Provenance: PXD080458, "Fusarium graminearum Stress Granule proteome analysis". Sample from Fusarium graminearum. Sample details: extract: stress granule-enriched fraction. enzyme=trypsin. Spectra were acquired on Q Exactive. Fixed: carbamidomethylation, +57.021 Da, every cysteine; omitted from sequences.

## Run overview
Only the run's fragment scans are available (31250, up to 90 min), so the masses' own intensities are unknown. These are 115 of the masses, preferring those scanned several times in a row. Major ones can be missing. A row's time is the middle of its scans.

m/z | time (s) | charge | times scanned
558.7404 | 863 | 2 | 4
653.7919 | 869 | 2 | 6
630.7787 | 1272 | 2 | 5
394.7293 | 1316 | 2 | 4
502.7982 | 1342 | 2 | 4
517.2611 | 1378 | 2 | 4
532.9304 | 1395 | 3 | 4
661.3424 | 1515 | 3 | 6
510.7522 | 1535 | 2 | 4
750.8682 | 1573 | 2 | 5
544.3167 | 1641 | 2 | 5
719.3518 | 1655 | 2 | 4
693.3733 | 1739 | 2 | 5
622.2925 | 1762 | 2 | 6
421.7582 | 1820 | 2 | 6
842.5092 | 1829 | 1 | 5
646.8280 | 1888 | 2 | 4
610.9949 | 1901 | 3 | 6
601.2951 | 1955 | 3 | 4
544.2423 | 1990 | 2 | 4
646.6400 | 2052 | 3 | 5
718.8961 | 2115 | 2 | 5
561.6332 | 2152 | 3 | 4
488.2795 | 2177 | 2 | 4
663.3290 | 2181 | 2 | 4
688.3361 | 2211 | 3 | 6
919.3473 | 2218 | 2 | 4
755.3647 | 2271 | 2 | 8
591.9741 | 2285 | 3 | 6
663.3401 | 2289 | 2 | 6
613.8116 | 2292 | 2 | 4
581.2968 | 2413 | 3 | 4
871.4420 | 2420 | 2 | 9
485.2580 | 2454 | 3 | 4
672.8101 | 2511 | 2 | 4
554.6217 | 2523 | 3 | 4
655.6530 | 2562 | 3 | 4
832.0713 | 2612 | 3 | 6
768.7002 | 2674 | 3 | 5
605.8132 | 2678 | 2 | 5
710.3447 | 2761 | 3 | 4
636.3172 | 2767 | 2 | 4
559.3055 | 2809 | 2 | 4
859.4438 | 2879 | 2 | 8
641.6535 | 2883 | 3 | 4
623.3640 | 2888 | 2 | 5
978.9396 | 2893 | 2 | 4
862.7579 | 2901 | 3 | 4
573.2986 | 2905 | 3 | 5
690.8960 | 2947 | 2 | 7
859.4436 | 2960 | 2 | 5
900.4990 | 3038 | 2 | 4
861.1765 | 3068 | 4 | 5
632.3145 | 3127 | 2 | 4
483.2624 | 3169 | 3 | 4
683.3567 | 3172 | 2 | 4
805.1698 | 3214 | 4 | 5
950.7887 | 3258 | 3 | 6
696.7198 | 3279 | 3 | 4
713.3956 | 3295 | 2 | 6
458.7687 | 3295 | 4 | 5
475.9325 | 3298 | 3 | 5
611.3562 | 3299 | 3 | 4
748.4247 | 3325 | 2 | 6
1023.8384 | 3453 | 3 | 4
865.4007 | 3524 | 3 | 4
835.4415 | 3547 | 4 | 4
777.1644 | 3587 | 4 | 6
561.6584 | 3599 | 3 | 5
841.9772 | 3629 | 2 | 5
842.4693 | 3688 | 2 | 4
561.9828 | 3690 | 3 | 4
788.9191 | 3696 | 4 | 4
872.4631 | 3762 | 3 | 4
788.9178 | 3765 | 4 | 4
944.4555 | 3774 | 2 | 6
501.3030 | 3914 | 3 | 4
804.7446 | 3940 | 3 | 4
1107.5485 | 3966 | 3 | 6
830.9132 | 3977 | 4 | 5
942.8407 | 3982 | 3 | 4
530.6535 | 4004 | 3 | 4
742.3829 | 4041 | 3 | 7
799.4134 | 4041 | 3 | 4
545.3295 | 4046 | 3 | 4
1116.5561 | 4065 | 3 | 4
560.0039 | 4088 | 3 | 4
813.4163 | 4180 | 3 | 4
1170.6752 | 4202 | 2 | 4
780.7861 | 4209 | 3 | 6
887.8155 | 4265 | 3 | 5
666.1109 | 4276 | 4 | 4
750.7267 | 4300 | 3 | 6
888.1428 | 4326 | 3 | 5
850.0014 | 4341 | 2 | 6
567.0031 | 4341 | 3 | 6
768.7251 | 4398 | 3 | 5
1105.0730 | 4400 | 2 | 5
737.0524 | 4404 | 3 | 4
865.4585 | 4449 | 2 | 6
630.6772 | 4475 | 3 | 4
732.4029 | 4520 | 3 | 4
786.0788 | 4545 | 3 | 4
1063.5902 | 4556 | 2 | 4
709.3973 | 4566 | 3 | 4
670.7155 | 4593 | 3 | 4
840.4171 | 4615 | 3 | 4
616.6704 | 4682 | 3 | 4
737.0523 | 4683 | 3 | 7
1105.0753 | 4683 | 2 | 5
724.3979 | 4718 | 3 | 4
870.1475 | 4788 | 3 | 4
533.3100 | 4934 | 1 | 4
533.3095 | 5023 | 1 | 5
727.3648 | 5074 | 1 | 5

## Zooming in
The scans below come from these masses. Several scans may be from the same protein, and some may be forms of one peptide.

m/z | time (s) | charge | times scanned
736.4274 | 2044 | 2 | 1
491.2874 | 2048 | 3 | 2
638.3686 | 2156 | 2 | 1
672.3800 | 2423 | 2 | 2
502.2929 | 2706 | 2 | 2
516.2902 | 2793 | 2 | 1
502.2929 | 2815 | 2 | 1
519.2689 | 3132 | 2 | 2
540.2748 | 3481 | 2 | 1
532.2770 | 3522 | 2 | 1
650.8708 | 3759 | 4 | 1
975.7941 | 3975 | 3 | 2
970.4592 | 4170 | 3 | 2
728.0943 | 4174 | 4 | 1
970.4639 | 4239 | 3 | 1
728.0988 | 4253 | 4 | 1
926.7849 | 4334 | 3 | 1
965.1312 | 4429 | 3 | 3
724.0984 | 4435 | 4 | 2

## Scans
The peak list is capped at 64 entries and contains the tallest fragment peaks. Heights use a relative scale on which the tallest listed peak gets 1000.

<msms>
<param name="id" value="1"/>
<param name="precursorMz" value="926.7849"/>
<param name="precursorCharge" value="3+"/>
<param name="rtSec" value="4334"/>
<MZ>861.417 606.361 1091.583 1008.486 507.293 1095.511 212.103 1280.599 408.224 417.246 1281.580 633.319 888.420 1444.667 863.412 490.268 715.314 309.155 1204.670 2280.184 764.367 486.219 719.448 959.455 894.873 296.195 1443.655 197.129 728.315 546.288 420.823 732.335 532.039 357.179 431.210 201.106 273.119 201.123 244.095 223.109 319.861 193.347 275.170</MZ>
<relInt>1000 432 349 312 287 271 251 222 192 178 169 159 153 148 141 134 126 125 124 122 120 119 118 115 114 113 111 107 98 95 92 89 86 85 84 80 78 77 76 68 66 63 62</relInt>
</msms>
Matched peaks:
y2	275.170
y4	417.246
y5	546.288
y6	633.319
y7	764.367
y8	861.417
y8^2	431.210
y9	1008.486
y10	1095.511
y12	1280.599
y13	1443.655
b2	212.103
b3	309.155
b4	408.224
b5	507.293
b6	606.361
b7	719.448
b10	1091.583
b11	1204.670
b5-NH3	490.268
internal PV	197.129
internal EN	244.095
internal GQS	273.119
internal PVV	296.195
internal LEN	357.179
internal LENE	486.219
y13 13C	1444.667
Suggested sequence: PNPVVVLENELMYGQSFPMSEAAQK
Conf.: 0.99
Competing matches: n/a
Source protein: pyruvate dehydrogenase (acetyl-transferring) (FUG_LOCUS540531, A0A4U9F3K9, Gibberella zeae)

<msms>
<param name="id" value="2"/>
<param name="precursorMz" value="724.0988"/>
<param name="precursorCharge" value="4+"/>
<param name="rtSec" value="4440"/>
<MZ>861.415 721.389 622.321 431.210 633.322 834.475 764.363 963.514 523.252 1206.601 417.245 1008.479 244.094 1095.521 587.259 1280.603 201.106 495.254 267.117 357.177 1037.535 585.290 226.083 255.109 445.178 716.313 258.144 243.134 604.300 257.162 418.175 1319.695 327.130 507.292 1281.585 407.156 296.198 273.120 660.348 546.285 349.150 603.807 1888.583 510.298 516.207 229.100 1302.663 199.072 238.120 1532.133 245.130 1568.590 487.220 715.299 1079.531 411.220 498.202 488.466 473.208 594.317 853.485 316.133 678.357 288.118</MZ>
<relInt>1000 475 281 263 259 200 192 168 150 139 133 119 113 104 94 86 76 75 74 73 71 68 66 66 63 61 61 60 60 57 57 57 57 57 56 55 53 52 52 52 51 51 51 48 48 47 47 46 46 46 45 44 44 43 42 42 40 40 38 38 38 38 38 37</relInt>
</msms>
Compared with scan 1, this peptide measures about 115.03 Da heavier. Recurring here: that scan's y5, y6, y7, y8, y8^2, y9, y10 and y12. Moved by the same mass: scan 1's b2 to 327.130 (b3 here), b4 to 523.252 (b5 here), b5 to 622.321 (b6 here), b6 to 721.389 (b7 here), b7 to 834.475 (b8 here).
Matched peaks:
y4	417.245
y5	546.285
y6	633.322
y7	764.363
y8	861.415
y8^2	431.210
y9	1008.479
y10	1095.521
y12	1280.603
b3	327.130
b5	523.252
b6	622.321
b7	721.389
b8	834.475
b9	963.514
b11	1206.601
b12	1319.695
y2-H2O	257.162
y2-NH3	258.144
b4-NH3	407.156
b12-NH3	1302.663
a5	495.254
internal PM-CO	201.106
internal EN-H2O	226.083
internal PM	229.100
internal LE	243.134
internal EN	244.094
internal FP	245.130
internal GQS-H2O	255.109
internal GQS	273.120
internal SEA	288.118
internal PVV	296.198
internal PMS	316.133
internal YGQ	349.150
internal LEN	357.177
internal PMSE	445.178
internal PNPVV	507.292
Suggested sequence: DPNPVVVLENELMYGQSFPMSEAAQK
Conf.: 0.99
Competing matches: n/a
Source protein: pyruvate dehydrogenase (acetyl-transferring) (FUG_LOCUS540531, A0A4U9F3K9, Gibberella zeae)

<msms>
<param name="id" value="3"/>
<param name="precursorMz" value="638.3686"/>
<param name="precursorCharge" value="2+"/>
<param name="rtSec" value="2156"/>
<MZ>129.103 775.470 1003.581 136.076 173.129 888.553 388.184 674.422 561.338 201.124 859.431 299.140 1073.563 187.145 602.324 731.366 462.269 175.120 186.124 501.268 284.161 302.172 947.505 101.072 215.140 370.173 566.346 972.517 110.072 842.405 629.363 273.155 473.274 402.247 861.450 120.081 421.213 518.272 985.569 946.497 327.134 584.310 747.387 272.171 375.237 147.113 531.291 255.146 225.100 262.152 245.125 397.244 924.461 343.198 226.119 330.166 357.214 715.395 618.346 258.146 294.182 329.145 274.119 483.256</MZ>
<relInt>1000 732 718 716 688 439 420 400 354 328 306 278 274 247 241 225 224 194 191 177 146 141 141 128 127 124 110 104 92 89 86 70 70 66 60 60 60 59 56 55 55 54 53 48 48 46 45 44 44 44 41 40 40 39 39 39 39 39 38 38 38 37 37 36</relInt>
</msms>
Matched peaks:
y1	175.120
y2	262.152
y3	375.237
y4	462.269
y5	561.338
y6	674.422
y7	775.470
y8	888.553
y9	1003.581
y10^2	566.346
b3	273.155
b4	388.184
b5	501.268
b7	715.395
y2-NH3	245.125
y9-H2O	985.569
b3-H2O	255.146
b4-H2O	370.173
b5-H2O	483.256
b6-H2O	584.310
a5	473.274
prec-H2O^2	629.363
internal SL-CO	173.129
internal GK	186.124
internal LT-CO	187.145
internal SL	201.124
internal LT	215.140
internal DLT	330.166
internal KDL	357.214
Suggested sequence: SGKDLTIVSLSR
Conf.: 0.99
Competing matches: n/a
Source protein: pyruvate dehydrogenase (acetyl-transferring) (FUG_LOCUS540531, A0A4U9F3K9, Gibberella zeae)

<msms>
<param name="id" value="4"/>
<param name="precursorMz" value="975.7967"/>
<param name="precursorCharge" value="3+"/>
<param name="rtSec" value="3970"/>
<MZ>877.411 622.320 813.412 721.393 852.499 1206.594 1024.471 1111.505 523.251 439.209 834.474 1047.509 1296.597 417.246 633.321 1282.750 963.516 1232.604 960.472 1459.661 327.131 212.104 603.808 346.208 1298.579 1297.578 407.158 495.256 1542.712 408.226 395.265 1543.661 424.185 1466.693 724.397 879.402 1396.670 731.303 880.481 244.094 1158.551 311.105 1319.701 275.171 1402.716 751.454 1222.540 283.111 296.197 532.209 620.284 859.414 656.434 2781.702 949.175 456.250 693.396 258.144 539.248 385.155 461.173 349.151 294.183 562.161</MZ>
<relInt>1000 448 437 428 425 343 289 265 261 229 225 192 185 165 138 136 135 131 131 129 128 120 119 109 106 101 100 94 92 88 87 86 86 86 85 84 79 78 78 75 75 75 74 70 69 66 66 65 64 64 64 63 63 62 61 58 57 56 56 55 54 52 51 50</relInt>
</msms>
Relative to scan 2, this peptide measures about 32.00 Da heavier. The peaks in common include that scan's b6, b7, b8, b9, b11, b12, y4 and y6.
Matched peaks:
y2	275.171
y3	346.208
y4	417.246
y6	633.321
y8	877.411
y8^2	439.209
y9	1024.471
y10	1111.505
y11^2	620.284
y12	1296.597
y13	1459.661
b3	327.131
b4	424.185
b5	523.251
b6	622.320
b7	721.393
b8	834.474
b9	963.516
b11	1206.594
b12	1319.701
y2-NH3	258.144
y8-CH4SO	813.412
y10-CH4SO	1047.509
y11-NH3	1222.540
y25-H2O^2	1396.670
b4-NH3	407.158
b13-CH4SO	1402.716
a5	495.256
a7	693.396
internal PN	212.104
internal EN	244.094
internal M[Oxidation]Y-CO	283.111
internal PVV	296.197
internal M[Oxidation]Y	311.105
internal YGQ	349.151
internal PVVV	395.265
internal PNPV	408.226
internal PM[Oxidation]SE	461.173
internal PM[Oxidation]SEA	532.209
Suggested sequence: DPNPVVVLENELM[Oxidation]YGQSFPM[Oxidation]SEAAQK
Conf.: 0.99
Competing matches: n/a
Source protein: pyruvate dehydrogenase (acetyl-transferring) (FUG_LOCUS540531, A0A4U9F3K9, Gibberella zeae)

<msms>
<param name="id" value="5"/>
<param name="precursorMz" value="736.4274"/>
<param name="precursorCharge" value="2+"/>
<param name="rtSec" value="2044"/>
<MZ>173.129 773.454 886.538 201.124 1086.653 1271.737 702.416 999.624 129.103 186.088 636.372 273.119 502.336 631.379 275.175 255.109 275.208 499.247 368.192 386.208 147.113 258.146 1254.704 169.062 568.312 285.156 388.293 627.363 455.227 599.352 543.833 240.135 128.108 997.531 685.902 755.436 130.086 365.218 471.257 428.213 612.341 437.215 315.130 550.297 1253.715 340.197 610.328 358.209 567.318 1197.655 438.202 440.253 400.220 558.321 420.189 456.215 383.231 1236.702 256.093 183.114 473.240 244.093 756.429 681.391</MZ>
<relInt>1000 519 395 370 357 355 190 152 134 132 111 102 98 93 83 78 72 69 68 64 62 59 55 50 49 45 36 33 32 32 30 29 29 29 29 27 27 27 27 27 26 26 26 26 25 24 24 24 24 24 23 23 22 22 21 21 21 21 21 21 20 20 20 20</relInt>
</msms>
Matched peaks:
y1	147.113
y2	275.208
y3	388.293
y4	502.336
y5	631.379
y6	702.416
y7	773.454
y8	886.538
y9	999.624
y10	1086.653
y10^2	543.833
y12	1271.737
y12^2	636.372
y13^2	685.902
b2	201.124
b3	258.146
b4	386.208
b5	473.240
b12	1197.655
y1-H2O	129.103
y1-NH3	130.086
y7-H2O	755.436
y7-NH3	756.429
y11-NH3^2	599.352
y12-H2O	1253.715
y12-NH3	1254.704
y12-H2O^2	627.363
b2-H2O	183.114
b3-H2O	240.135
b4-H2O	368.192
b5-H2O	455.227
b5-NH3	456.215
b6-H2O	568.312
b7-H2O	681.391
a2	173.129
a4	358.209
internal GQ	186.088
internal EN	244.093
internal GQS-H2O	255.109
internal GQS	273.119
internal VGQ	285.156
internal AEN	315.130
internal AENL	428.213
Suggested sequence: TVGQSLIAAENLKK
Conf.: 0.99
Competing matches: n/a
Source protein: pyruvate dehydrogenase (acetyl-transferring) (FUG_LOCUS540531, A0A4U9F3K9, Gibberella zeae)

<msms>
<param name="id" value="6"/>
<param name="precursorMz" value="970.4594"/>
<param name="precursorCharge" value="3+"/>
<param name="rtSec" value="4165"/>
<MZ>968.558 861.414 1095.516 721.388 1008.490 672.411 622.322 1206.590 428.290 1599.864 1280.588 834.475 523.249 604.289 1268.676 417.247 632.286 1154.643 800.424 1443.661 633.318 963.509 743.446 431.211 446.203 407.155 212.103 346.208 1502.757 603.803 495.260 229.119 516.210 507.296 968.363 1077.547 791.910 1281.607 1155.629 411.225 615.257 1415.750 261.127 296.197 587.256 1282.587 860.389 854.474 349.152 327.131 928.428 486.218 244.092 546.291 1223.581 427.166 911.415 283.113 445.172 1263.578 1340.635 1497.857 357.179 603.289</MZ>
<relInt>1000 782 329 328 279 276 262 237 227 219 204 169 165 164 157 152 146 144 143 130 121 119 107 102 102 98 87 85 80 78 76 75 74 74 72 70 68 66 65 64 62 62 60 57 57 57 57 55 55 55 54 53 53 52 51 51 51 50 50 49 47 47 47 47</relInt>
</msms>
Relative to scan 4, the neutral mass is about 16.01 Da lighter. Shared peaks include scan 4's b6, b7, b8, b9, b11, y3, y4 and y6. Moved by the same mass, divided by the ion's charge: that scan's y8 to 861.414, y8^2 to 431.211, y10 to 1095.516, y12 to 1280.588, y13 to 1443.661.
Matched peaks:
y3	346.208
y4	417.247
y5	546.291
y6	633.318
y8	861.414
y8^2	431.211
y9	1008.490
y10	1095.516
y11	1223.581
y12	1280.588
y13	1443.661
b3	327.131
b5	523.249
b6	622.322
b7	721.388
b8	834.475
b9	963.509
b10	1077.547
b11	1206.590
y11-H2O^2	603.289
y12-NH3	1263.578
y12-NH3^2	632.286
y24-NH3^2	1340.635
b4-NH3	407.155
a5	495.260
internal PN	212.103
internal EN	244.092
internal LM[Oxidation]	261.127
internal PVV	296.197
internal YGQ	349.152
internal LEN	357.179
internal PMSE	445.172
internal LENE	486.218
internal PNPVV	507.296
internal PMSEA	516.210
Suggested sequence: DPNPVVVLENELM[Oxidation]YGQSFPMSEAAQK
Conf.: 0.99
Competing matches: n/a
Source protein: pyruvate dehydrogenase (acetyl-transferring) (FUG_LOCUS540531, A0A4U9F3K9, Gibberella zeae)

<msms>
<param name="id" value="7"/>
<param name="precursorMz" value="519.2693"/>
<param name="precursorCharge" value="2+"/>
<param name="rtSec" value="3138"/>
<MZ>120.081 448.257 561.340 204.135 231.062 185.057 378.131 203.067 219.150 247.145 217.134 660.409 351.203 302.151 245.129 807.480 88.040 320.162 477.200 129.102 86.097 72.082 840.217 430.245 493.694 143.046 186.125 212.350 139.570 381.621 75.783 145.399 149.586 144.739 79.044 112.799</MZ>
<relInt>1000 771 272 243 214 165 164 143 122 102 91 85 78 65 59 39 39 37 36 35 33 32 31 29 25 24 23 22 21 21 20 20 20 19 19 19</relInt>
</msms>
Matched peaks:
y2	204.135
y3	351.203
y4	448.257
y5	561.340
y6	660.409
y7	807.480
b2	231.062
b3	378.131
b4	477.200
y1-H2O	129.102
y2-H2O	186.125
y4-H2O	430.245
a1	88.040
a2	203.067
internal PF-CO	217.134
internal FV-CO	219.150
internal PF	245.129
internal FV	247.145
internal PFG	302.151
imm(V)	72.082
imm(L/I)	86.097
imm(F)	120.081
Suggested sequence: DDFVIPFGK
Conf.: 0.99
Competing matches: n/a
Source protein: pyruvate dehydrogenase (acetyl-transferring) (FUG_LOCUS540531, A0A4U9F3K9, Gibberella zeae)

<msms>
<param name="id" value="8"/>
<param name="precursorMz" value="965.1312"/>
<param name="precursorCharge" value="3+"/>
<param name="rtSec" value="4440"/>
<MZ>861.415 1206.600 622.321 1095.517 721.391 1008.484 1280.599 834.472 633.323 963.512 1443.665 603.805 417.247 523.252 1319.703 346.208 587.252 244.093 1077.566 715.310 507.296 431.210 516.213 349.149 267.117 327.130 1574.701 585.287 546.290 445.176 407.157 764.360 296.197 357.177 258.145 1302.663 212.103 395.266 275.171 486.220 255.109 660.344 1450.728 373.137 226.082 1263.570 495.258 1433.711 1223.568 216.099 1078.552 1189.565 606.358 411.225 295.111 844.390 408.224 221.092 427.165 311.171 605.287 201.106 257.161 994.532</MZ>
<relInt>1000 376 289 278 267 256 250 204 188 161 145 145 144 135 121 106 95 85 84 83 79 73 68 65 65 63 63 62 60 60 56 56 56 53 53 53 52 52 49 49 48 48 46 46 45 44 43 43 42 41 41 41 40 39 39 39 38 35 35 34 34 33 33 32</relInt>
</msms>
Same neutral mass as scan 2, in a different charge state and at about the same time. Recurring here: scan 2's y5, y6, y7, y8, y8^2, y9, y10 and y12.
Matched peaks:
y2	275.171
y3	346.208
y4	417.247
y5	546.290
y6	633.323
y7	764.360
y8	861.415
y8^2	431.210
y9	1008.484
y10	1095.517
y11	1223.568
y12	1280.599
y13	1443.665
y14	1574.701
y15^2	844.390
b3	327.130
b5	523.252
b6	622.321
b7	721.391
b8	834.472
b9	963.512
b10	1077.566
b11	1206.600
b12	1319.703
b13	1450.728
y2-H2O	257.161
y2-NH3	258.145
y12-NH3	1263.570
b4-NH3	407.157
b6-NH3	605.287
b11-NH3	1189.565
b12-NH3	1302.663
b13-NH3	1433.711
a5	495.258
internal PN	212.103
internal QS	216.099
internal YG	221.092
internal EN-H2O	226.082
internal EN	244.093
internal MY-CO	267.117
internal MY	295.111
internal PVV	296.197
internal NPV	311.171
internal YGQ	349.149
internal LEN	357.177
internal ENE	373.137
internal PVVV	395.266
internal PNPV	408.224
internal PMSE	445.176
internal LENE	486.220
internal PNPVV	507.296
internal PMSEA	516.213
internal PMSEAA	587.252
internal PNPVVV	606.358
Suggested sequence: DPNPVVVLENELMYGQSFPMSEAAQK
Conf.: 0.98
Competing matches: n/a
Source protein: pyruvate dehydrogenase (acetyl-transferring) (FUG_LOCUS540531, A0A4U9F3K9, Gibberella zeae)

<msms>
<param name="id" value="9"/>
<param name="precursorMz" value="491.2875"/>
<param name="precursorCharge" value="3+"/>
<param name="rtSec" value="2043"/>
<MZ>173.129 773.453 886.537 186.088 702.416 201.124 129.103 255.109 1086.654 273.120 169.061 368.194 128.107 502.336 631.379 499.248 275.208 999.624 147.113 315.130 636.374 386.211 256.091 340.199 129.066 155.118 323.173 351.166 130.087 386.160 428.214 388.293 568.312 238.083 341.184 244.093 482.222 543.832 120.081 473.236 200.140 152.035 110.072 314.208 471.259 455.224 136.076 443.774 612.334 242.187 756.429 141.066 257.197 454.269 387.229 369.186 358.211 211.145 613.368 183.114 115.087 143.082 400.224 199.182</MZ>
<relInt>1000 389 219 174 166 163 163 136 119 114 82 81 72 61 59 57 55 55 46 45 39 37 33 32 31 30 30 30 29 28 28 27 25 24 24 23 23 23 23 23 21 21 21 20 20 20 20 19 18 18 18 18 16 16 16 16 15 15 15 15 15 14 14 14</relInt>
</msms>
The same neutral mass as scan 5, in a different charge state and at about the same time. The peaks in common include scan 5's y5, y6, y7, y8, y9, y10, y10^2 and y12^2.
Matched peaks:
y1	147.113
y2	275.208
y3	388.293
y4	502.336
y5	631.379
y6	702.416
y7	773.453
y7^2	387.229
y8	886.537
y8^2	443.774
y9	999.624
y10	1086.654
y10^2	543.832
y12^2	636.374
b2	201.124
b5	473.236
y1-H2O	129.103
y1-NH3	130.087
y2-H2O	257.197
y5-H2O	613.368
y7-NH3	756.429
b2-H2O	183.114
b4-H2O	368.194
b5-H2O	455.224
b6-H2O	568.312
a2	173.129
internal AA-CO	115.087
internal AA	143.082
internal GQ	186.088
internal LK	242.187
internal EN	244.093
internal GQS-H2O	255.109
internal GQS	273.120
internal SLI	314.208
internal AEN	315.130
internal AENL	428.214
Suggested sequence: TVGQSLIAAENLKK
Conf.: 0.99
Competing matches: n/a
Source protein: pyruvate dehydrogenase (acetyl-transferring) (FUG_LOCUS540531, A0A4U9F3K9, Gibberella zeae)

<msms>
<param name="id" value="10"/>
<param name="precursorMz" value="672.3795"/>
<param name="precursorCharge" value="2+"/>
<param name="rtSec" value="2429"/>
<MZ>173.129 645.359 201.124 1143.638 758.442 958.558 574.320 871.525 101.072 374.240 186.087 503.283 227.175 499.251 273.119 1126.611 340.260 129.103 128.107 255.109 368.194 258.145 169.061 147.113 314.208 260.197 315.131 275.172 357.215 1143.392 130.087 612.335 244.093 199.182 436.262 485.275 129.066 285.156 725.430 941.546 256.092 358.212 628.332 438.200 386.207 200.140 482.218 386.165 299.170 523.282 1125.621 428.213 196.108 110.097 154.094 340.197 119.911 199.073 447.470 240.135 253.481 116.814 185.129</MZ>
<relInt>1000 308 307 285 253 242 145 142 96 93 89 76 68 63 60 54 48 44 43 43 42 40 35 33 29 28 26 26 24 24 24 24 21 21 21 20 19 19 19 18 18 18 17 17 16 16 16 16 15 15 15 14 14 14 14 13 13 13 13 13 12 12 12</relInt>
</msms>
Compared with scan 5, this peptide measures about 128.10 Da lighter. Recurring here: that scan's b2, b3, b4 and y1. Shifted by that mass: scan 5's y3 to 260.197 (y2 here), y4 to 374.240 (y3 here), y5 to 503.283 (y4 here), y6 to 574.320 (y5 here), y7 to 645.359 (y6 here).
Matched peaks:
y1	147.113
y2	260.197
y3	374.240
y4	503.283
y5	574.320
y6	645.359
y7	758.442
y8	871.525
y8^2	436.262
y9	958.558
y11	1143.638
b2	201.124
b3	258.145
b4	386.207
y1-H2O	129.103
y1-NH3	130.087
y3-NH3	357.215
y4-H2O	485.275
y6-NH3	628.332
y11-H2O	1125.621
y11-NH3	1126.611
b3-H2O	240.135
b4-H2O	368.194
a2	173.129
internal IA	185.129
internal GQ	186.087
internal LI-CO	199.182
internal LI	227.175
internal EN	244.093
internal GQS-H2O	255.109
internal GQS	273.119
internal VGQ	285.156
internal SLI	314.208
internal AEN	315.131
internal AAEN	386.165
internal AENL	428.213
imm(Q)	101.072
Suggested sequence: TVGQSLIAAENLK
Conf.: 0.99
Competing matches: n/a
Source protein: pyruvate dehydrogenase (acetyl-transferring) (FUG_LOCUS540531, A0A4U9F3K9, Gibberella zeae)

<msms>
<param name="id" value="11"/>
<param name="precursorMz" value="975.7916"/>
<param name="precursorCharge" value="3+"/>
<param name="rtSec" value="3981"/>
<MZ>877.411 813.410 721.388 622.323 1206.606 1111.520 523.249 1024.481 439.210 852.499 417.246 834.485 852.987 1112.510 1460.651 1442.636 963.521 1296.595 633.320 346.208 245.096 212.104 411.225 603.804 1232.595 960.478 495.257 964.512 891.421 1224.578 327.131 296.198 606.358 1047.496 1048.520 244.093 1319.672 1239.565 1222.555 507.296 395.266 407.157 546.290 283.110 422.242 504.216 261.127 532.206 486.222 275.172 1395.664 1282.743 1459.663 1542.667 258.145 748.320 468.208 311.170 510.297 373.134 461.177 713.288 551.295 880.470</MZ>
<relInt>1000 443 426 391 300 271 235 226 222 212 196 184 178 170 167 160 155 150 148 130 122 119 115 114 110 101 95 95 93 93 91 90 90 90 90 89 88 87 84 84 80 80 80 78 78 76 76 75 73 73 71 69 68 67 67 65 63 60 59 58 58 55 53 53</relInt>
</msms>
Same precursor as scan 4 and at about the same time. The peaks in common include scan 4's y4, y6, y8, y8^2, y9, y10, y12 and y13.
Matched peaks:
y2	275.172
y3	346.208
y4	417.246
y5	546.290
y6	633.320
y8	877.411
y8^2	439.210
y9	1024.481
y10	1111.520
y11	1239.565
y12	1296.595
y13	1459.663
b3	327.131
b5	523.249
b6	622.323
b7	721.388
b8	834.485
b9	963.521
b11	1206.606
b12	1319.672
y2-NH3	258.145
y8-CH4SO	813.410
y9-CH4SO	960.478
y11-NH3	1222.555
y12-CH4SO	1232.595
y13-CH4SO	1395.664
y13-NH3	1442.636
b4-NH3	407.157
a5	495.257
internal PN	212.104
internal EN	244.093
internal PM[Oxidation]	245.096
internal LM[Oxidation]	261.127
internal PVV	296.198
internal NPV	311.170
internal ENE	373.134
internal PVVV	395.266
internal LENE	486.222
internal NELM[Oxidation]	504.216
internal PNPVV	507.296
internal PM[Oxidation]SEA	532.206
Suggested sequence: DPNPVVVLENELM[Oxidation]YGQSFPM[Oxidation]SEAAQK
Conf.: 0.99
Competing matches: n/a
Source protein: pyruvate dehydrogenase (acetyl-transferring) (FUG_LOCUS540531, A0A4U9F3K9, Gibberella zeae)

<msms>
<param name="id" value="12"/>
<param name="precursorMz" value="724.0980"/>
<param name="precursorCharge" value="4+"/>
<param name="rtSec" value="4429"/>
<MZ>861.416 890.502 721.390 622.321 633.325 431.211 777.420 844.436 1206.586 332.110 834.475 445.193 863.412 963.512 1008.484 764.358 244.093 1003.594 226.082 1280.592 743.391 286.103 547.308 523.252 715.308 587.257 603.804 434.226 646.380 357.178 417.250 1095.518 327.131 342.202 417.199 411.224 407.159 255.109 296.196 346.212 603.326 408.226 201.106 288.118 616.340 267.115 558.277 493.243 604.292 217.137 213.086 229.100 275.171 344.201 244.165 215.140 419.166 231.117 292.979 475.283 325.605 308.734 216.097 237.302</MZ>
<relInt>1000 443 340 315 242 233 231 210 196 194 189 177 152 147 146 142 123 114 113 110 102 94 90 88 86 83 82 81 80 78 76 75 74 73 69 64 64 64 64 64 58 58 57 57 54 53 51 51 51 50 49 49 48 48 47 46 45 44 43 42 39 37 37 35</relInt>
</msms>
Same precursor as scan 2 and at about the same time. The peaks in common include scan 2's y4, y6, y7, y8, y8^2, y9, y10 and y12.
Matched peaks:
y2	275.171
y3	346.212
y4	417.250
y6	633.325
y7	764.358
y8	861.416
y8^2	431.211
y9	1008.484
y10	1095.518
y12	1280.592
b2	213.086
b3	327.131
b5	523.252
b6	622.321
b7	721.390
b8	834.475
b9	963.512
b11	1206.586
b4-NH3	407.159
internal PM-CO	201.106
internal QS	216.097
internal EN-H2O	226.082
internal PM	229.100
internal EN	244.093
internal SEA	288.118
internal PVV	296.196
internal VLE	342.202
internal LEN	357.178
internal PNPV	408.226
Suggested sequence: DPNPVVVLENELMYGQSFPMSEAAQK
Conf.: 0.99
Competing matches: n/a
Source protein: pyruvate dehydrogenase (acetyl-transferring) (FUG_LOCUS540531, A0A4U9F3K9, Gibberella zeae)

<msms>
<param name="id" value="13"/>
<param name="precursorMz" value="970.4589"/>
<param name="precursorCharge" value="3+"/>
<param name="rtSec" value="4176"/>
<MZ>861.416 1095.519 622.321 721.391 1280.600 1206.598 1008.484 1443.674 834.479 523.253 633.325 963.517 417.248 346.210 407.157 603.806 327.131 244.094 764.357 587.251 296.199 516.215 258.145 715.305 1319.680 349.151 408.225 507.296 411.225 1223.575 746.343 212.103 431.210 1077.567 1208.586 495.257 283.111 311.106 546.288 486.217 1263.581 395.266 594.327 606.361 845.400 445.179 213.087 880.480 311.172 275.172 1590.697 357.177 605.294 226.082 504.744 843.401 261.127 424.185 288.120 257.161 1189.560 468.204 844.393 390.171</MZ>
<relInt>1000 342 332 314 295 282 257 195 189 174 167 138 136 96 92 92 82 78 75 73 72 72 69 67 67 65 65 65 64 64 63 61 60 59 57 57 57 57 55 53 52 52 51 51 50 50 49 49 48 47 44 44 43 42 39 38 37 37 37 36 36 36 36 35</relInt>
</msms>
Same precursor as scan 6 and at about the same time. Recurring here: scan 6's y6, y8, y8^2, y9, y10, y11, y12 and y13.
Matched peaks:
y2	275.172
y3	346.210
y4	417.248
y5	546.288
y6	633.325
y7	764.357
y8	861.416
y8^2	431.210
y9	1008.484
y9^2	504.744
y10	1095.519
y11	1223.575
y12	1280.600
y13	1443.674
y14	1590.697
b2	213.087
b3	327.131
b4	424.185
b5	523.253
b6	622.321
b7	721.391
b8	834.479
b9	963.517
b10	1077.567
b11	1206.598
b12	1319.680
y2-H2O	257.161
y2-NH3	258.145
y7-H2O	746.343
y8-H2O	843.401
y8-NH3	844.393
y12-NH3	1263.581
b4-NH3	407.157
b6-NH3	605.294
b11-NH3	1189.560
a5	495.257
a6	594.327
internal PN	212.103
internal EN-H2O	226.082
internal EN	244.094
internal LM[Oxidation]	261.127
internal M[Oxidation]Y-CO	283.111
internal SEA	288.120
internal PVV	296.199
internal M[Oxidation]Y	311.106
internal NPV	311.172
internal YGQ	349.151
internal LEN	357.177
internal ELM[Oxidation]	390.171
internal PVVV	395.266
internal PNPV	408.225
internal PMSE	445.179
internal LENE	486.217
internal PNPVV	507.296
internal PMSEA	516.215
internal PMSEAA	587.251
internal PNPVVV	606.361
Suggested sequence: DPNPVVVLENELM[Oxidation]YGQSFPMSEAAQK
Conf.: 0.99
Competing matches: n/a
Source protein: pyruvate dehydrogenase (acetyl-transferring) (FUG_LOCUS540531, A0A4U9F3K9, Gibberella zeae)

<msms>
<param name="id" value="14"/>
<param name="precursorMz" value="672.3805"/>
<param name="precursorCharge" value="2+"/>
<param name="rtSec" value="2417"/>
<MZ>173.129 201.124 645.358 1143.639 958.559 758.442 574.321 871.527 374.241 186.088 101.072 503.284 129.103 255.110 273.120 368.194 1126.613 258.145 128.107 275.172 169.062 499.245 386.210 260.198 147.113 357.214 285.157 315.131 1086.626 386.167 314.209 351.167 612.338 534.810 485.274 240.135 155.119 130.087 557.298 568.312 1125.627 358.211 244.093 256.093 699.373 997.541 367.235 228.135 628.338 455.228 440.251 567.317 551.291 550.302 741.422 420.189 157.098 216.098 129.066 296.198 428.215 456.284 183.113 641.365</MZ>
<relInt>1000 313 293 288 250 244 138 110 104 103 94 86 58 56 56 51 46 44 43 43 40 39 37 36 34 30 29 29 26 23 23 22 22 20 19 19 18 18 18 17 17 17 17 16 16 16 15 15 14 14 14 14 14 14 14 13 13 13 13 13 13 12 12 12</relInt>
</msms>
Same precursor as scan 10 and at about the same time. Shared peaks include scan 10's y3, y4, y5, y6, y7, y8, y9 and y11.
Matched peaks:
y1	147.113
y2	260.198
y3	374.241
y4	503.284
y5	574.321
y6	645.358
y7	758.442
y8	871.527
y9	958.559
y10	1086.626
y11	1143.639
b2	201.124
b3	258.145
y1-H2O	129.103
y1-NH3	130.087
y3-NH3	357.214
y4-H2O	485.274
y5-NH3	557.298
y7-NH3	741.422
y10-H2O^2	534.810
y11-H2O	1125.627
y11-NH3	1126.613
b2-H2O	183.113
b3-H2O	240.135
b4-H2O	368.194
b5-H2O	455.228
b6-H2O	568.312
a2	173.129
internal VG	157.098
internal GQ	186.088
internal QS	216.098
internal NL	228.135
internal EN	244.093
internal GQS-H2O	255.110
internal GQS	273.120
internal VGQ	285.157
internal SLI-H2O	296.198
internal SLI	314.209
internal AEN	315.131
internal AAEN	386.167
internal AENL	428.215
imm(Q)	101.072
Suggested sequence: TVGQSLIAAENLK
Conf.: 0.99
Competing matches: n/a
Source protein: pyruvate dehydrogenase (acetyl-transferring) (FUG_LOCUS540531, A0A4U9F3K9, Gibberella zeae)

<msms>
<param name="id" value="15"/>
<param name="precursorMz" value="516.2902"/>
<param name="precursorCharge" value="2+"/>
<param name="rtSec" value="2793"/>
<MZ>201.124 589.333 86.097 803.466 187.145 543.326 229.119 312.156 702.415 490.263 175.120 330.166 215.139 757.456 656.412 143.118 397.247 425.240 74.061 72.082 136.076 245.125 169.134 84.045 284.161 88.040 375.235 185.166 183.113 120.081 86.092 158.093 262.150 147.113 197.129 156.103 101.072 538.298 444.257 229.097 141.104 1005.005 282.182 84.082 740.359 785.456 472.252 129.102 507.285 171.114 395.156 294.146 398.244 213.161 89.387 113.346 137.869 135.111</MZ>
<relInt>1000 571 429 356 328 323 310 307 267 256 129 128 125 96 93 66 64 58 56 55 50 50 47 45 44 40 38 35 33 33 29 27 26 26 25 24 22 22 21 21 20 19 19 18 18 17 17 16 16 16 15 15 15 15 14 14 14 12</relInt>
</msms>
Relative to scan 3, this peptide measures about 244.16 Da lighter. The peaks in common include that scan's y1, y2 and y3.
Matched peaks:
y1	175.120
y2	262.150
y3	375.235
y4	490.263
y5	589.333
y6	702.415
y7	803.466
b2	229.119
b3	330.166
y1-NH3	158.093
y2-NH3	245.125
y4-H2O	472.252
y7-H2O	785.456
b3-H2O	312.156
b4-H2O	425.240
a1	88.040
a2	201.124
prec-H2O^2	507.285
internal IV-CO	185.166
internal LT-CO	187.145
internal LT-H2O	197.129
internal IV	213.161
internal LT	215.139
imm(V)	72.082
imm(T)	74.061
imm(L/I)	86.097
Suggested sequence: DLTIVS[Formyl]LSR
Conf.: 0.90
Competing matches: n/a
Source protein: pyruvate dehydrogenase (acetyl-transferring) (FUG_LOCUS540531, A0A4U9F3K9, Gibberella zeae)

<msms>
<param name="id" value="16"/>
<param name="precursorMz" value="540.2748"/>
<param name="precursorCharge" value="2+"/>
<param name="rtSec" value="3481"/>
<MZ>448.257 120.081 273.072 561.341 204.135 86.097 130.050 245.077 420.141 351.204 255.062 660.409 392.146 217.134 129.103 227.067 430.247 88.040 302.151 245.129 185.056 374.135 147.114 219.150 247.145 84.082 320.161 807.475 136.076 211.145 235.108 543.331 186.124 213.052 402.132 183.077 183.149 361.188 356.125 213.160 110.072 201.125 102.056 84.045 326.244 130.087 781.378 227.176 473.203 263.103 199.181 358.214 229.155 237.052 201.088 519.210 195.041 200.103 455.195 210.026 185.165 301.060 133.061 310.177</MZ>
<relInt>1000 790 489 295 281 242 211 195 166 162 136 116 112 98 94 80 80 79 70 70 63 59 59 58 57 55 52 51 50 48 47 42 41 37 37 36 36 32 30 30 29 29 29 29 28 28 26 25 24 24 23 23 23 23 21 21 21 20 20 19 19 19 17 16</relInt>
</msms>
Compared with scan 7, this peptide measures about 42.01 Da heavier. Recurring here: that scan's y2, y3, y4, y5, y6 and y7. Shifted by that mass: that scan's b2 to 273.072, b3 to 420.141, b4 to 519.210.
Matched peaks:
y1	147.114
y2	204.135
y3	351.204
y4	448.257
y5	561.341
y6	660.409
y7	807.475
b2	273.072
b3	420.141
b4	519.210
y1-H2O	129.103
y1-NH3	130.087
y2-H2O	186.124
y4-H2O	430.247
b2-H2O	255.062
b3-H2O	402.132
a1	130.050
a2	245.077
a3	392.146
internal IP-CO	183.149
internal VI-CO	185.165
internal IP	211.145
internal VI	213.160
internal PF-CO	217.134
internal FV-CO	219.150
internal DF-CO	235.108
internal PF	245.129
internal FV	247.145
internal DF	263.103
internal PFG	302.151
internal IPF	358.214
imm(K-NH3)	84.082
imm(L/I)	86.097
imm(D)	88.040
imm(F)	120.081
Suggested sequence: [Acetyl]-DDFVIPFGK
Conf.: 0.80
Competing matches: something else, 0.20
Source protein: pyruvate dehydrogenase (acetyl-transferring) (FUG_LOCUS540531, A0A4U9F3K9, Gibberella zeae), if the peptide is right

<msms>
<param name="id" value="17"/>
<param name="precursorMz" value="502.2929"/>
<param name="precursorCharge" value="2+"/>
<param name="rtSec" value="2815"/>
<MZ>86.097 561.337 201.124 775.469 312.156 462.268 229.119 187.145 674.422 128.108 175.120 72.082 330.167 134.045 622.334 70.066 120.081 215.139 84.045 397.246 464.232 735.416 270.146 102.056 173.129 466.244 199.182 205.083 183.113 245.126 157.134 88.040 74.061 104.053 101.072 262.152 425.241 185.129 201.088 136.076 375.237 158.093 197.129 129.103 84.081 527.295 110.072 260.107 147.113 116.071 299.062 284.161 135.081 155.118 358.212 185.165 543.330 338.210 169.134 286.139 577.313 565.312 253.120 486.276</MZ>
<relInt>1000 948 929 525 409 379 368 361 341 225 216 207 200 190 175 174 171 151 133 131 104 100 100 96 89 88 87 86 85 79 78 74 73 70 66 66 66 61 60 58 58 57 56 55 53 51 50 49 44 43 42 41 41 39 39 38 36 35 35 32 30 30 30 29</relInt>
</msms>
Compared with scan 15, the neutral mass is about 27.99 Da lighter. Recurring here: scan 15's b2, b3, y1, y2 and y3. Shifted by that mass: scan 15's y4 to 462.268, y5 to 561.337, y6 to 674.422, y7 to 775.469.
Matched peaks:
y1	175.120
y2	262.152
y3	375.237
y4	462.268
y5	561.337
y6	674.422
y7	775.469
b2	229.119
b3	330.167
y1-NH3	158.093
y2-NH3	245.126
y3-NH3	358.212
y5-H2O	543.330
b3-H2O	312.156
b4-H2O	425.241
a1	88.040
a2	201.124
internal LT-CO	187.145
internal LT-H2O	197.129
internal LT	215.139
imm(V)	72.082
imm(T)	74.061
imm(L/I)	86.097
Suggested sequence: DLTIVSLSR
Conf.: 0.99
Competing matches: n/a
Source protein: pyruvate dehydrogenase (acetyl-transferring) (FUG_LOCUS540531, A0A4U9F3K9, Gibberella zeae)

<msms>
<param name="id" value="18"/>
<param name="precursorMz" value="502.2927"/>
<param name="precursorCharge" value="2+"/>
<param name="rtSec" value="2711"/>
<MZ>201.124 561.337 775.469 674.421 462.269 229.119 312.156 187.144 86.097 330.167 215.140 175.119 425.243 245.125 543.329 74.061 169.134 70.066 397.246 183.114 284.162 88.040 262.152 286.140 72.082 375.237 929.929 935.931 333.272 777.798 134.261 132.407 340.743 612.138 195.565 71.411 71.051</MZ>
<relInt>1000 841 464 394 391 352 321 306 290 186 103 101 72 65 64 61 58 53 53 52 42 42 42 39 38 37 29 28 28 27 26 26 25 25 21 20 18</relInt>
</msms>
Same precursor as scan 17, but 2 min earlier. Shared peaks include that scan's b3, y1, y2, y3, y4, y5, y6 and y7.
Matched peaks:
y1	175.119
y2	262.152
y3	375.237
y4	462.269
y5	561.337
y6	674.421
y7	775.469
b2	229.119
b3	330.167
y2-NH3	245.125
y5-H2O	543.329
b3-H2O	312.156
b4-H2O	425.243
a1	88.040
a2	201.124
internal LT-CO	187.144
internal LT	215.140
imm(V)	72.082
imm(T)	74.061
imm(L/I)	86.097
Suggested sequence: DLTIVSLSR
Conf.: 0.99
Competing matches: n/a
Source protein: pyruvate dehydrogenase (acetyl-transferring) (FUG_LOCUS540531, A0A4U9F3K9, Gibberella zeae)

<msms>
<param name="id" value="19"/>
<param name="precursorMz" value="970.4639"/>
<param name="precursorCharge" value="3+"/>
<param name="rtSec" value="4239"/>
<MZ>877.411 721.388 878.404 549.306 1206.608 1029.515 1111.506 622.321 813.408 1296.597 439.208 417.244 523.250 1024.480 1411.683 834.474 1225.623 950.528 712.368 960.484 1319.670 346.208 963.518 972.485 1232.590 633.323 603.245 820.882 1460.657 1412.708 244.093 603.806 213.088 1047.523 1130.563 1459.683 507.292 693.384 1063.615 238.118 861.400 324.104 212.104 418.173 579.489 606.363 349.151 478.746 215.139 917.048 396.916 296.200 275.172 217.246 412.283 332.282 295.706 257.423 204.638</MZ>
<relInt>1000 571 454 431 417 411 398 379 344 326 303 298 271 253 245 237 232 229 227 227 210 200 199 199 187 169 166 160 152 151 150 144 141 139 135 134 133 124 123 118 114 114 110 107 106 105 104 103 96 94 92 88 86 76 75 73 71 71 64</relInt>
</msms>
The same precursor as scan 6. A modification may sit on another residue here, which would move the fragments between the two sites. Shared peaks include scan 6's b6, b7, b8, b9, b11, y3, y4 and y6.
Matched peaks:
y2	275.172
y3	346.208
y4	417.244
y6	633.323
y8	877.411
y8^2	439.208
y9	1024.480
y10	1111.506
y12	1296.597
b2	213.088
b5	523.250
b6	622.321
b7	721.388
b8	834.474
b9	963.518
b11	1206.608
b12	1319.670
y8-CH4SO	813.408
y9-CH4SO	960.484
y12-CH4SO	1232.590
internal PN	212.104
internal EN	244.093
internal PVV	296.200
internal YGQ	349.151
internal PNPVV	507.292
internal PM[Oxidation]SEAA	603.245
internal PNPVVV	606.363
Suggested sequence: DPNPVVVLENELMYGQSFPM[Oxidation]SEAAQK
Conf.: 0.99
Competing matches: n/a
Source protein: pyruvate dehydrogenase (acetyl-transferring) (FUG_LOCUS540531, A0A4U9F3K9, Gibberella zeae)

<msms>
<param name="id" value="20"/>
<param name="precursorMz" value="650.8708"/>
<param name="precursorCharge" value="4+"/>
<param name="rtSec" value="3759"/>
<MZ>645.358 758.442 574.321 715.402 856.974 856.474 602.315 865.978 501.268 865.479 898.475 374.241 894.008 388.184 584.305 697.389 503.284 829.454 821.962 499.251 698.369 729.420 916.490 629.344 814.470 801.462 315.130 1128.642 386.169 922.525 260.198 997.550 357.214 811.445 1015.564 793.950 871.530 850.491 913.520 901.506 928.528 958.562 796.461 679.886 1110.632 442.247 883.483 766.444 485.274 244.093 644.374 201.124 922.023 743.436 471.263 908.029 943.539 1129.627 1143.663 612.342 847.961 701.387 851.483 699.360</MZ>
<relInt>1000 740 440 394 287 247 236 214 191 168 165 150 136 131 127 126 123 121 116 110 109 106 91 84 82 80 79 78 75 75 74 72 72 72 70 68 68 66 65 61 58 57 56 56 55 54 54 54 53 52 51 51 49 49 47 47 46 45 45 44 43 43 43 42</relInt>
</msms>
Against scan 14, this peptide measures about 1256.71 Da heavier. Shared peaks include that scan's y2, y3, y4, y5, y6, y7, y8 and y9.
Matched peaks:
y2	260.198
y3	374.241
y4	503.284
y5	574.321
y6	645.358
y7	758.442
y8	871.530
y9	958.562
y15^2	793.950
y16^2	850.491
y17^2	894.008
y18^2	943.539
b4	388.184
b5	501.268
b6	602.315
b7	715.402
b8	814.470
b9	901.506
b13^2	679.886
b14^2	729.420
b16^2	821.962
b17^2	865.479
b18^2	922.023
y3-NH3	357.214
y4-H2O	485.274
b6-H2O	584.305
b7-H2O	697.389
b7-NH3	698.369
b8-H2O	796.461
b9-H2O	883.483
b9-H2O^2	442.247
b10-NH3	997.550
b17-H2O^2	856.474
internal SL	201.124
internal EN	244.093
internal AEN	315.130
internal AAEN	386.169
b17-H2O^2 13C	856.974
b17^2 13C	865.978
b18^2 13C	922.525
Suggested sequence: SGKDLTIVSLSRTVGQSLIAAENLK
Conf.: 0.99
Competing matches: n/a
Source protein: pyruvate dehydrogenase (acetyl-transferring) (FUG_LOCUS540531, A0A4U9F3K9, Gibberella zeae)

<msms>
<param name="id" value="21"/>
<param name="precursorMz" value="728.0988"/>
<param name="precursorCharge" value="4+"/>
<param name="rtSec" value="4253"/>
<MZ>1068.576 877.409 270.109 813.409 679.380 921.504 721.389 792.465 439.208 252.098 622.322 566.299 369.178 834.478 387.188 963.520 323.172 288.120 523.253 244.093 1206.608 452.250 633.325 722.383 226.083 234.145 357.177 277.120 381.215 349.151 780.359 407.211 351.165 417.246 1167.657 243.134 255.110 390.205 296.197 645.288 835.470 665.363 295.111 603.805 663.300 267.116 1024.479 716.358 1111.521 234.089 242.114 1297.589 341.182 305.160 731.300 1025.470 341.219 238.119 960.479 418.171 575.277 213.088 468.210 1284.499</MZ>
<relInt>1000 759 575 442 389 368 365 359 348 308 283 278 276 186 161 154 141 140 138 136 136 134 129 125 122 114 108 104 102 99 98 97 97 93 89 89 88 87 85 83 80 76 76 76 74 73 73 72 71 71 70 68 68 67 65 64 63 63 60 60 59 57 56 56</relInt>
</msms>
The same neutral mass as scan 19, in a different charge state and at about the same time. The peaks in common include that scan's b9, b11, y4, y6, y8, y8^2, y9 and y10.
Matched peaks:
y4	417.246
y6	633.325
y7	780.359
y8	877.409
y8^2	439.208
y9	1024.479
y10	1111.521
b2	213.088
b5	523.253
b6	622.322
b7	721.389
b8	834.478
b9	963.520
b11	1206.608
y7-CH4SO	716.358
y8-CH4SO	813.409
y8-CH4SO^2	407.211
y9-CH4SO	960.479
internal SEA-H2O	270.109
internal SEA	288.120
internal PVV	296.197
internal YGQ	349.151
internal LEN	357.177
Suggested sequence: DPNPVVVLENELMYGQSFPM[Oxidation]SEAAQK
Conf.: 0.99
Competing matches: n/a
Source protein: pyruvate dehydrogenase (acetyl-transferring) (FUG_LOCUS540531, A0A4U9F3K9, Gibberella zeae)

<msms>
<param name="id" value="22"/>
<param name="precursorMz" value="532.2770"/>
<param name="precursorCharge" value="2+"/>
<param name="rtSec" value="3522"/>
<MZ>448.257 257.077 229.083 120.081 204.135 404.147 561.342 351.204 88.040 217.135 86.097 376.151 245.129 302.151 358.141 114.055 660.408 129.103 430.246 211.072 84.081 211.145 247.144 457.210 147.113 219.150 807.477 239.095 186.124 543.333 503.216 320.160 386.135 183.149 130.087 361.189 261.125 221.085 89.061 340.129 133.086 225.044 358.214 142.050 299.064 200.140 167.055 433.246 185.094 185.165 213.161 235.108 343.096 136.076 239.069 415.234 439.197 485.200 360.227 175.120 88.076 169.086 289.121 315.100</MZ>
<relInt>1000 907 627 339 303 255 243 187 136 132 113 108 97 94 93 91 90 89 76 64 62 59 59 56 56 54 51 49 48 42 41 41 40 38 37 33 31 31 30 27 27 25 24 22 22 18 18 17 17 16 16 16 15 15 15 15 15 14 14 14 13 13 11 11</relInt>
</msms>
Compared with scan 7, the neutral mass is about 26.02 Da heavier. The peaks in common include scan 7's y2, y3, y4, y5, y6 and y7. Shifted by that mass: scan 7's b2 to 257.077, b3 to 404.147, b4 to 503.216.
Matched peaks:
y1	147.113
y2	204.135
y3	351.204
y4	448.257
y5	561.342
y6	660.408
y7	807.477
b1	142.050
b2	257.077
b3	404.147
b4	503.216
y1-H2O	129.103
y1-NH3	130.087
y2-H2O	186.124
y4-H2O	430.246
b2-H2O	239.069
b3-H2O	386.135
b4-H2O	485.200
a1	114.055
a2	229.083
a3	376.151
internal IP-CO	183.149
internal VI-CO	185.165
internal IP	211.145
internal VI	213.161
internal PF-CO	217.135
internal FV-CO	219.150
internal PF	245.129
internal FV	247.144
internal PFG	302.151
internal IPF	358.214
internal FVI	360.227
internal IPFG	415.234
imm(K-NH3)	84.081
imm(L/I)	86.097
imm(D)	88.040
imm(F)	120.081
Suggested sequence: [Delta:H(2)C(2)]-DDFVIPFGK
Conf.: 0.85
Competing matches: something else, 0.15
Source protein: pyruvate dehydrogenase (acetyl-transferring) (FUG_LOCUS540531, A0A4U9F3K9, Gibberella zeae)

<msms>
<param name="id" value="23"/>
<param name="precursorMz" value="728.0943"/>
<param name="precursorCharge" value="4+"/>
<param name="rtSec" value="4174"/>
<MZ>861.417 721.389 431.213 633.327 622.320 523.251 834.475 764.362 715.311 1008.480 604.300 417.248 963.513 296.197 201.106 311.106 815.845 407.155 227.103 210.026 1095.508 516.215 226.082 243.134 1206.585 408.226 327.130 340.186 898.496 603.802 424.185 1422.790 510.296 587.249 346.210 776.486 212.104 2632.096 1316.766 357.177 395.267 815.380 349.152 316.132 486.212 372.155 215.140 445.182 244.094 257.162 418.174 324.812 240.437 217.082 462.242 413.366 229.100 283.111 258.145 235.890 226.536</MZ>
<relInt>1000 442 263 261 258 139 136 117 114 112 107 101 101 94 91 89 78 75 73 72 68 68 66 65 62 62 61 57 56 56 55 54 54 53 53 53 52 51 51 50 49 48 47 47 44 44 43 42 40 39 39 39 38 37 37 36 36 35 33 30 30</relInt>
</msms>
The same neutral mass as scan 13, in a different charge state and at about the same time. The peaks in common include scan 13's y3, y4, y6, y7, y8, y8^2, y9 and y10.
Matched peaks:
y3	346.210
y4	417.248
y6	633.327
y7	764.362
y8	861.417
y8^2	431.213
y9	1008.480
y10	1095.508
b3	327.130
b4	424.185
b5	523.251
b6	622.320
b7	721.389
b8	834.475
b9	963.513
b11	1206.585
y2-H2O	257.162
y2-NH3	258.145
b4-NH3	407.155
b6-H2O	604.300
internal PM-CO	201.106
internal PN	212.104
internal LE-CO	215.140
internal SE	217.082
internal EN-H2O	226.082
internal PM	229.100
internal LE	243.134
internal EN	244.094
internal M[Oxidation]Y-CO	283.111
internal PVV	296.197
internal M[Oxidation]Y	311.106
internal PMS	316.132
internal YGQ	349.152
internal LEN	357.177
internal PVVV	395.267
internal PNPV	408.226
internal PMSEA	516.215
internal PMSEAA	587.249
Suggested sequence: DPNPVVVLENELM[Oxidation]YGQSFPMSEAAQK
Conf.: 0.99
Competing matches: n/a
Source protein: pyruvate dehydrogenase (acetyl-transferring) (FUG_LOCUS540531, A0A4U9F3K9, Gibberella zeae)

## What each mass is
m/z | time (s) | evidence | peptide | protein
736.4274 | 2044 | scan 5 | TVGQSLIAAENLKK | pyruvate dehydrogenase (acetyl-transferring) (A0A4U9F3K9)
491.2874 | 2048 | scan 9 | TVGQSLIAAENLKK | pyruvate dehydrogenase (acetyl-transferring) (A0A4U9F3K9)
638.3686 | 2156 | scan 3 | SGKDLTIVSLSR | pyruvate dehydrogenase (acetyl-transferring) (A0A4U9F3K9)
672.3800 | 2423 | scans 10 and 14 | TVGQSLIAAENLK | pyruvate dehydrogenase (acetyl-transferring) (A0A4U9F3K9)
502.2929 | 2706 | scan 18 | DLTIVSLSR | pyruvate dehydrogenase (acetyl-transferring) (A0A4U9F3K9)
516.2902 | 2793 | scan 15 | DLTIVS[Formyl]LSR | pyruvate dehydrogenase (acetyl-transferring) (A0A4U9F3K9)
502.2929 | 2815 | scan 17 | DLTIVSLSR | pyruvate dehydrogenase (acetyl-transferring) (A0A4U9F3K9)
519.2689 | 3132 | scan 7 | DDFVIPFGK | pyruvate dehydrogenase (acetyl-transferring) (A0A4U9F3K9)
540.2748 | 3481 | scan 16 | [Acetyl]-DDFVIPFGK (uncertain) | pyruvate dehydrogenase (acetyl-transferring) (A0A4U9F3K9), if the peptide is right
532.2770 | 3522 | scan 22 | [Delta:H(2)C(2)]-DDFVIPFGK | pyruvate dehydrogenase (acetyl-transferring) (A0A4U9F3K9)
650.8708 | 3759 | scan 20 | SGKDLTIVSLSRTVGQSLIAAENLK | pyruvate dehydrogenase (acetyl-transferring) (A0A4U9F3K9)
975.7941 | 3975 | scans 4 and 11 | DPNPVVVLENELM[Oxidation]YGQSFPM[Oxidation]SEAAQK | pyruvate dehydrogenase (acetyl-transferring) (A0A4U9F3K9)
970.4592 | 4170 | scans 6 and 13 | DPNPVVVLENELM[Oxidation]YGQSFPMSEAAQK | pyruvate dehydrogenase (acetyl-transferring) (A0A4U9F3K9)
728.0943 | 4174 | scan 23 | DPNPVVVLENELM[Oxidation]YGQSFPMSEAAQK | pyruvate dehydrogenase (acetyl-transferring) (A0A4U9F3K9)
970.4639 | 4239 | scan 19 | DPNPVVVLENELMYGQSFPM[Oxidation]SEAAQK | pyruvate dehydrogenase (acetyl-transferring) (A0A4U9F3K9)
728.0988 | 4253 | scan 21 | DPNPVVVLENELMYGQSFPM[Oxidation]SEAAQK | pyruvate dehydrogenase (acetyl-transferring) (A0A4U9F3K9)
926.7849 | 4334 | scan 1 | PNPVVVLENELMYGQSFPMSEAAQK | pyruvate dehydrogenase (acetyl-transferring) (A0A4U9F3K9)
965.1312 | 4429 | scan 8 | DPNPVVVLENELMYGQSFPMSEAAQK | pyruvate dehydrogenase (acetyl-transferring) (A0A4U9F3K9)
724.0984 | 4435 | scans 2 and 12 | DPNPVVVLENELMYGQSFPMSEAAQK | pyruvate dehydrogenase (acetyl-transferring) (A0A4U9F3K9)

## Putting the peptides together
- Scans 1, 2, 3, 4, 5, 6, 7, 8, 9, 10, 11, 12, 13, 14, 15, 17, 18, 19, 20, 21, 22 and 23: 8 peptides of pyruvate dehydrogenase (acetyl-transferring) (FUG_LOCUS540531, A0A4U9F3K9, Gibberella zeae). These scans cover residues 220-254 and 260-285 of its 1664 residues. Scan 16 may belong here too.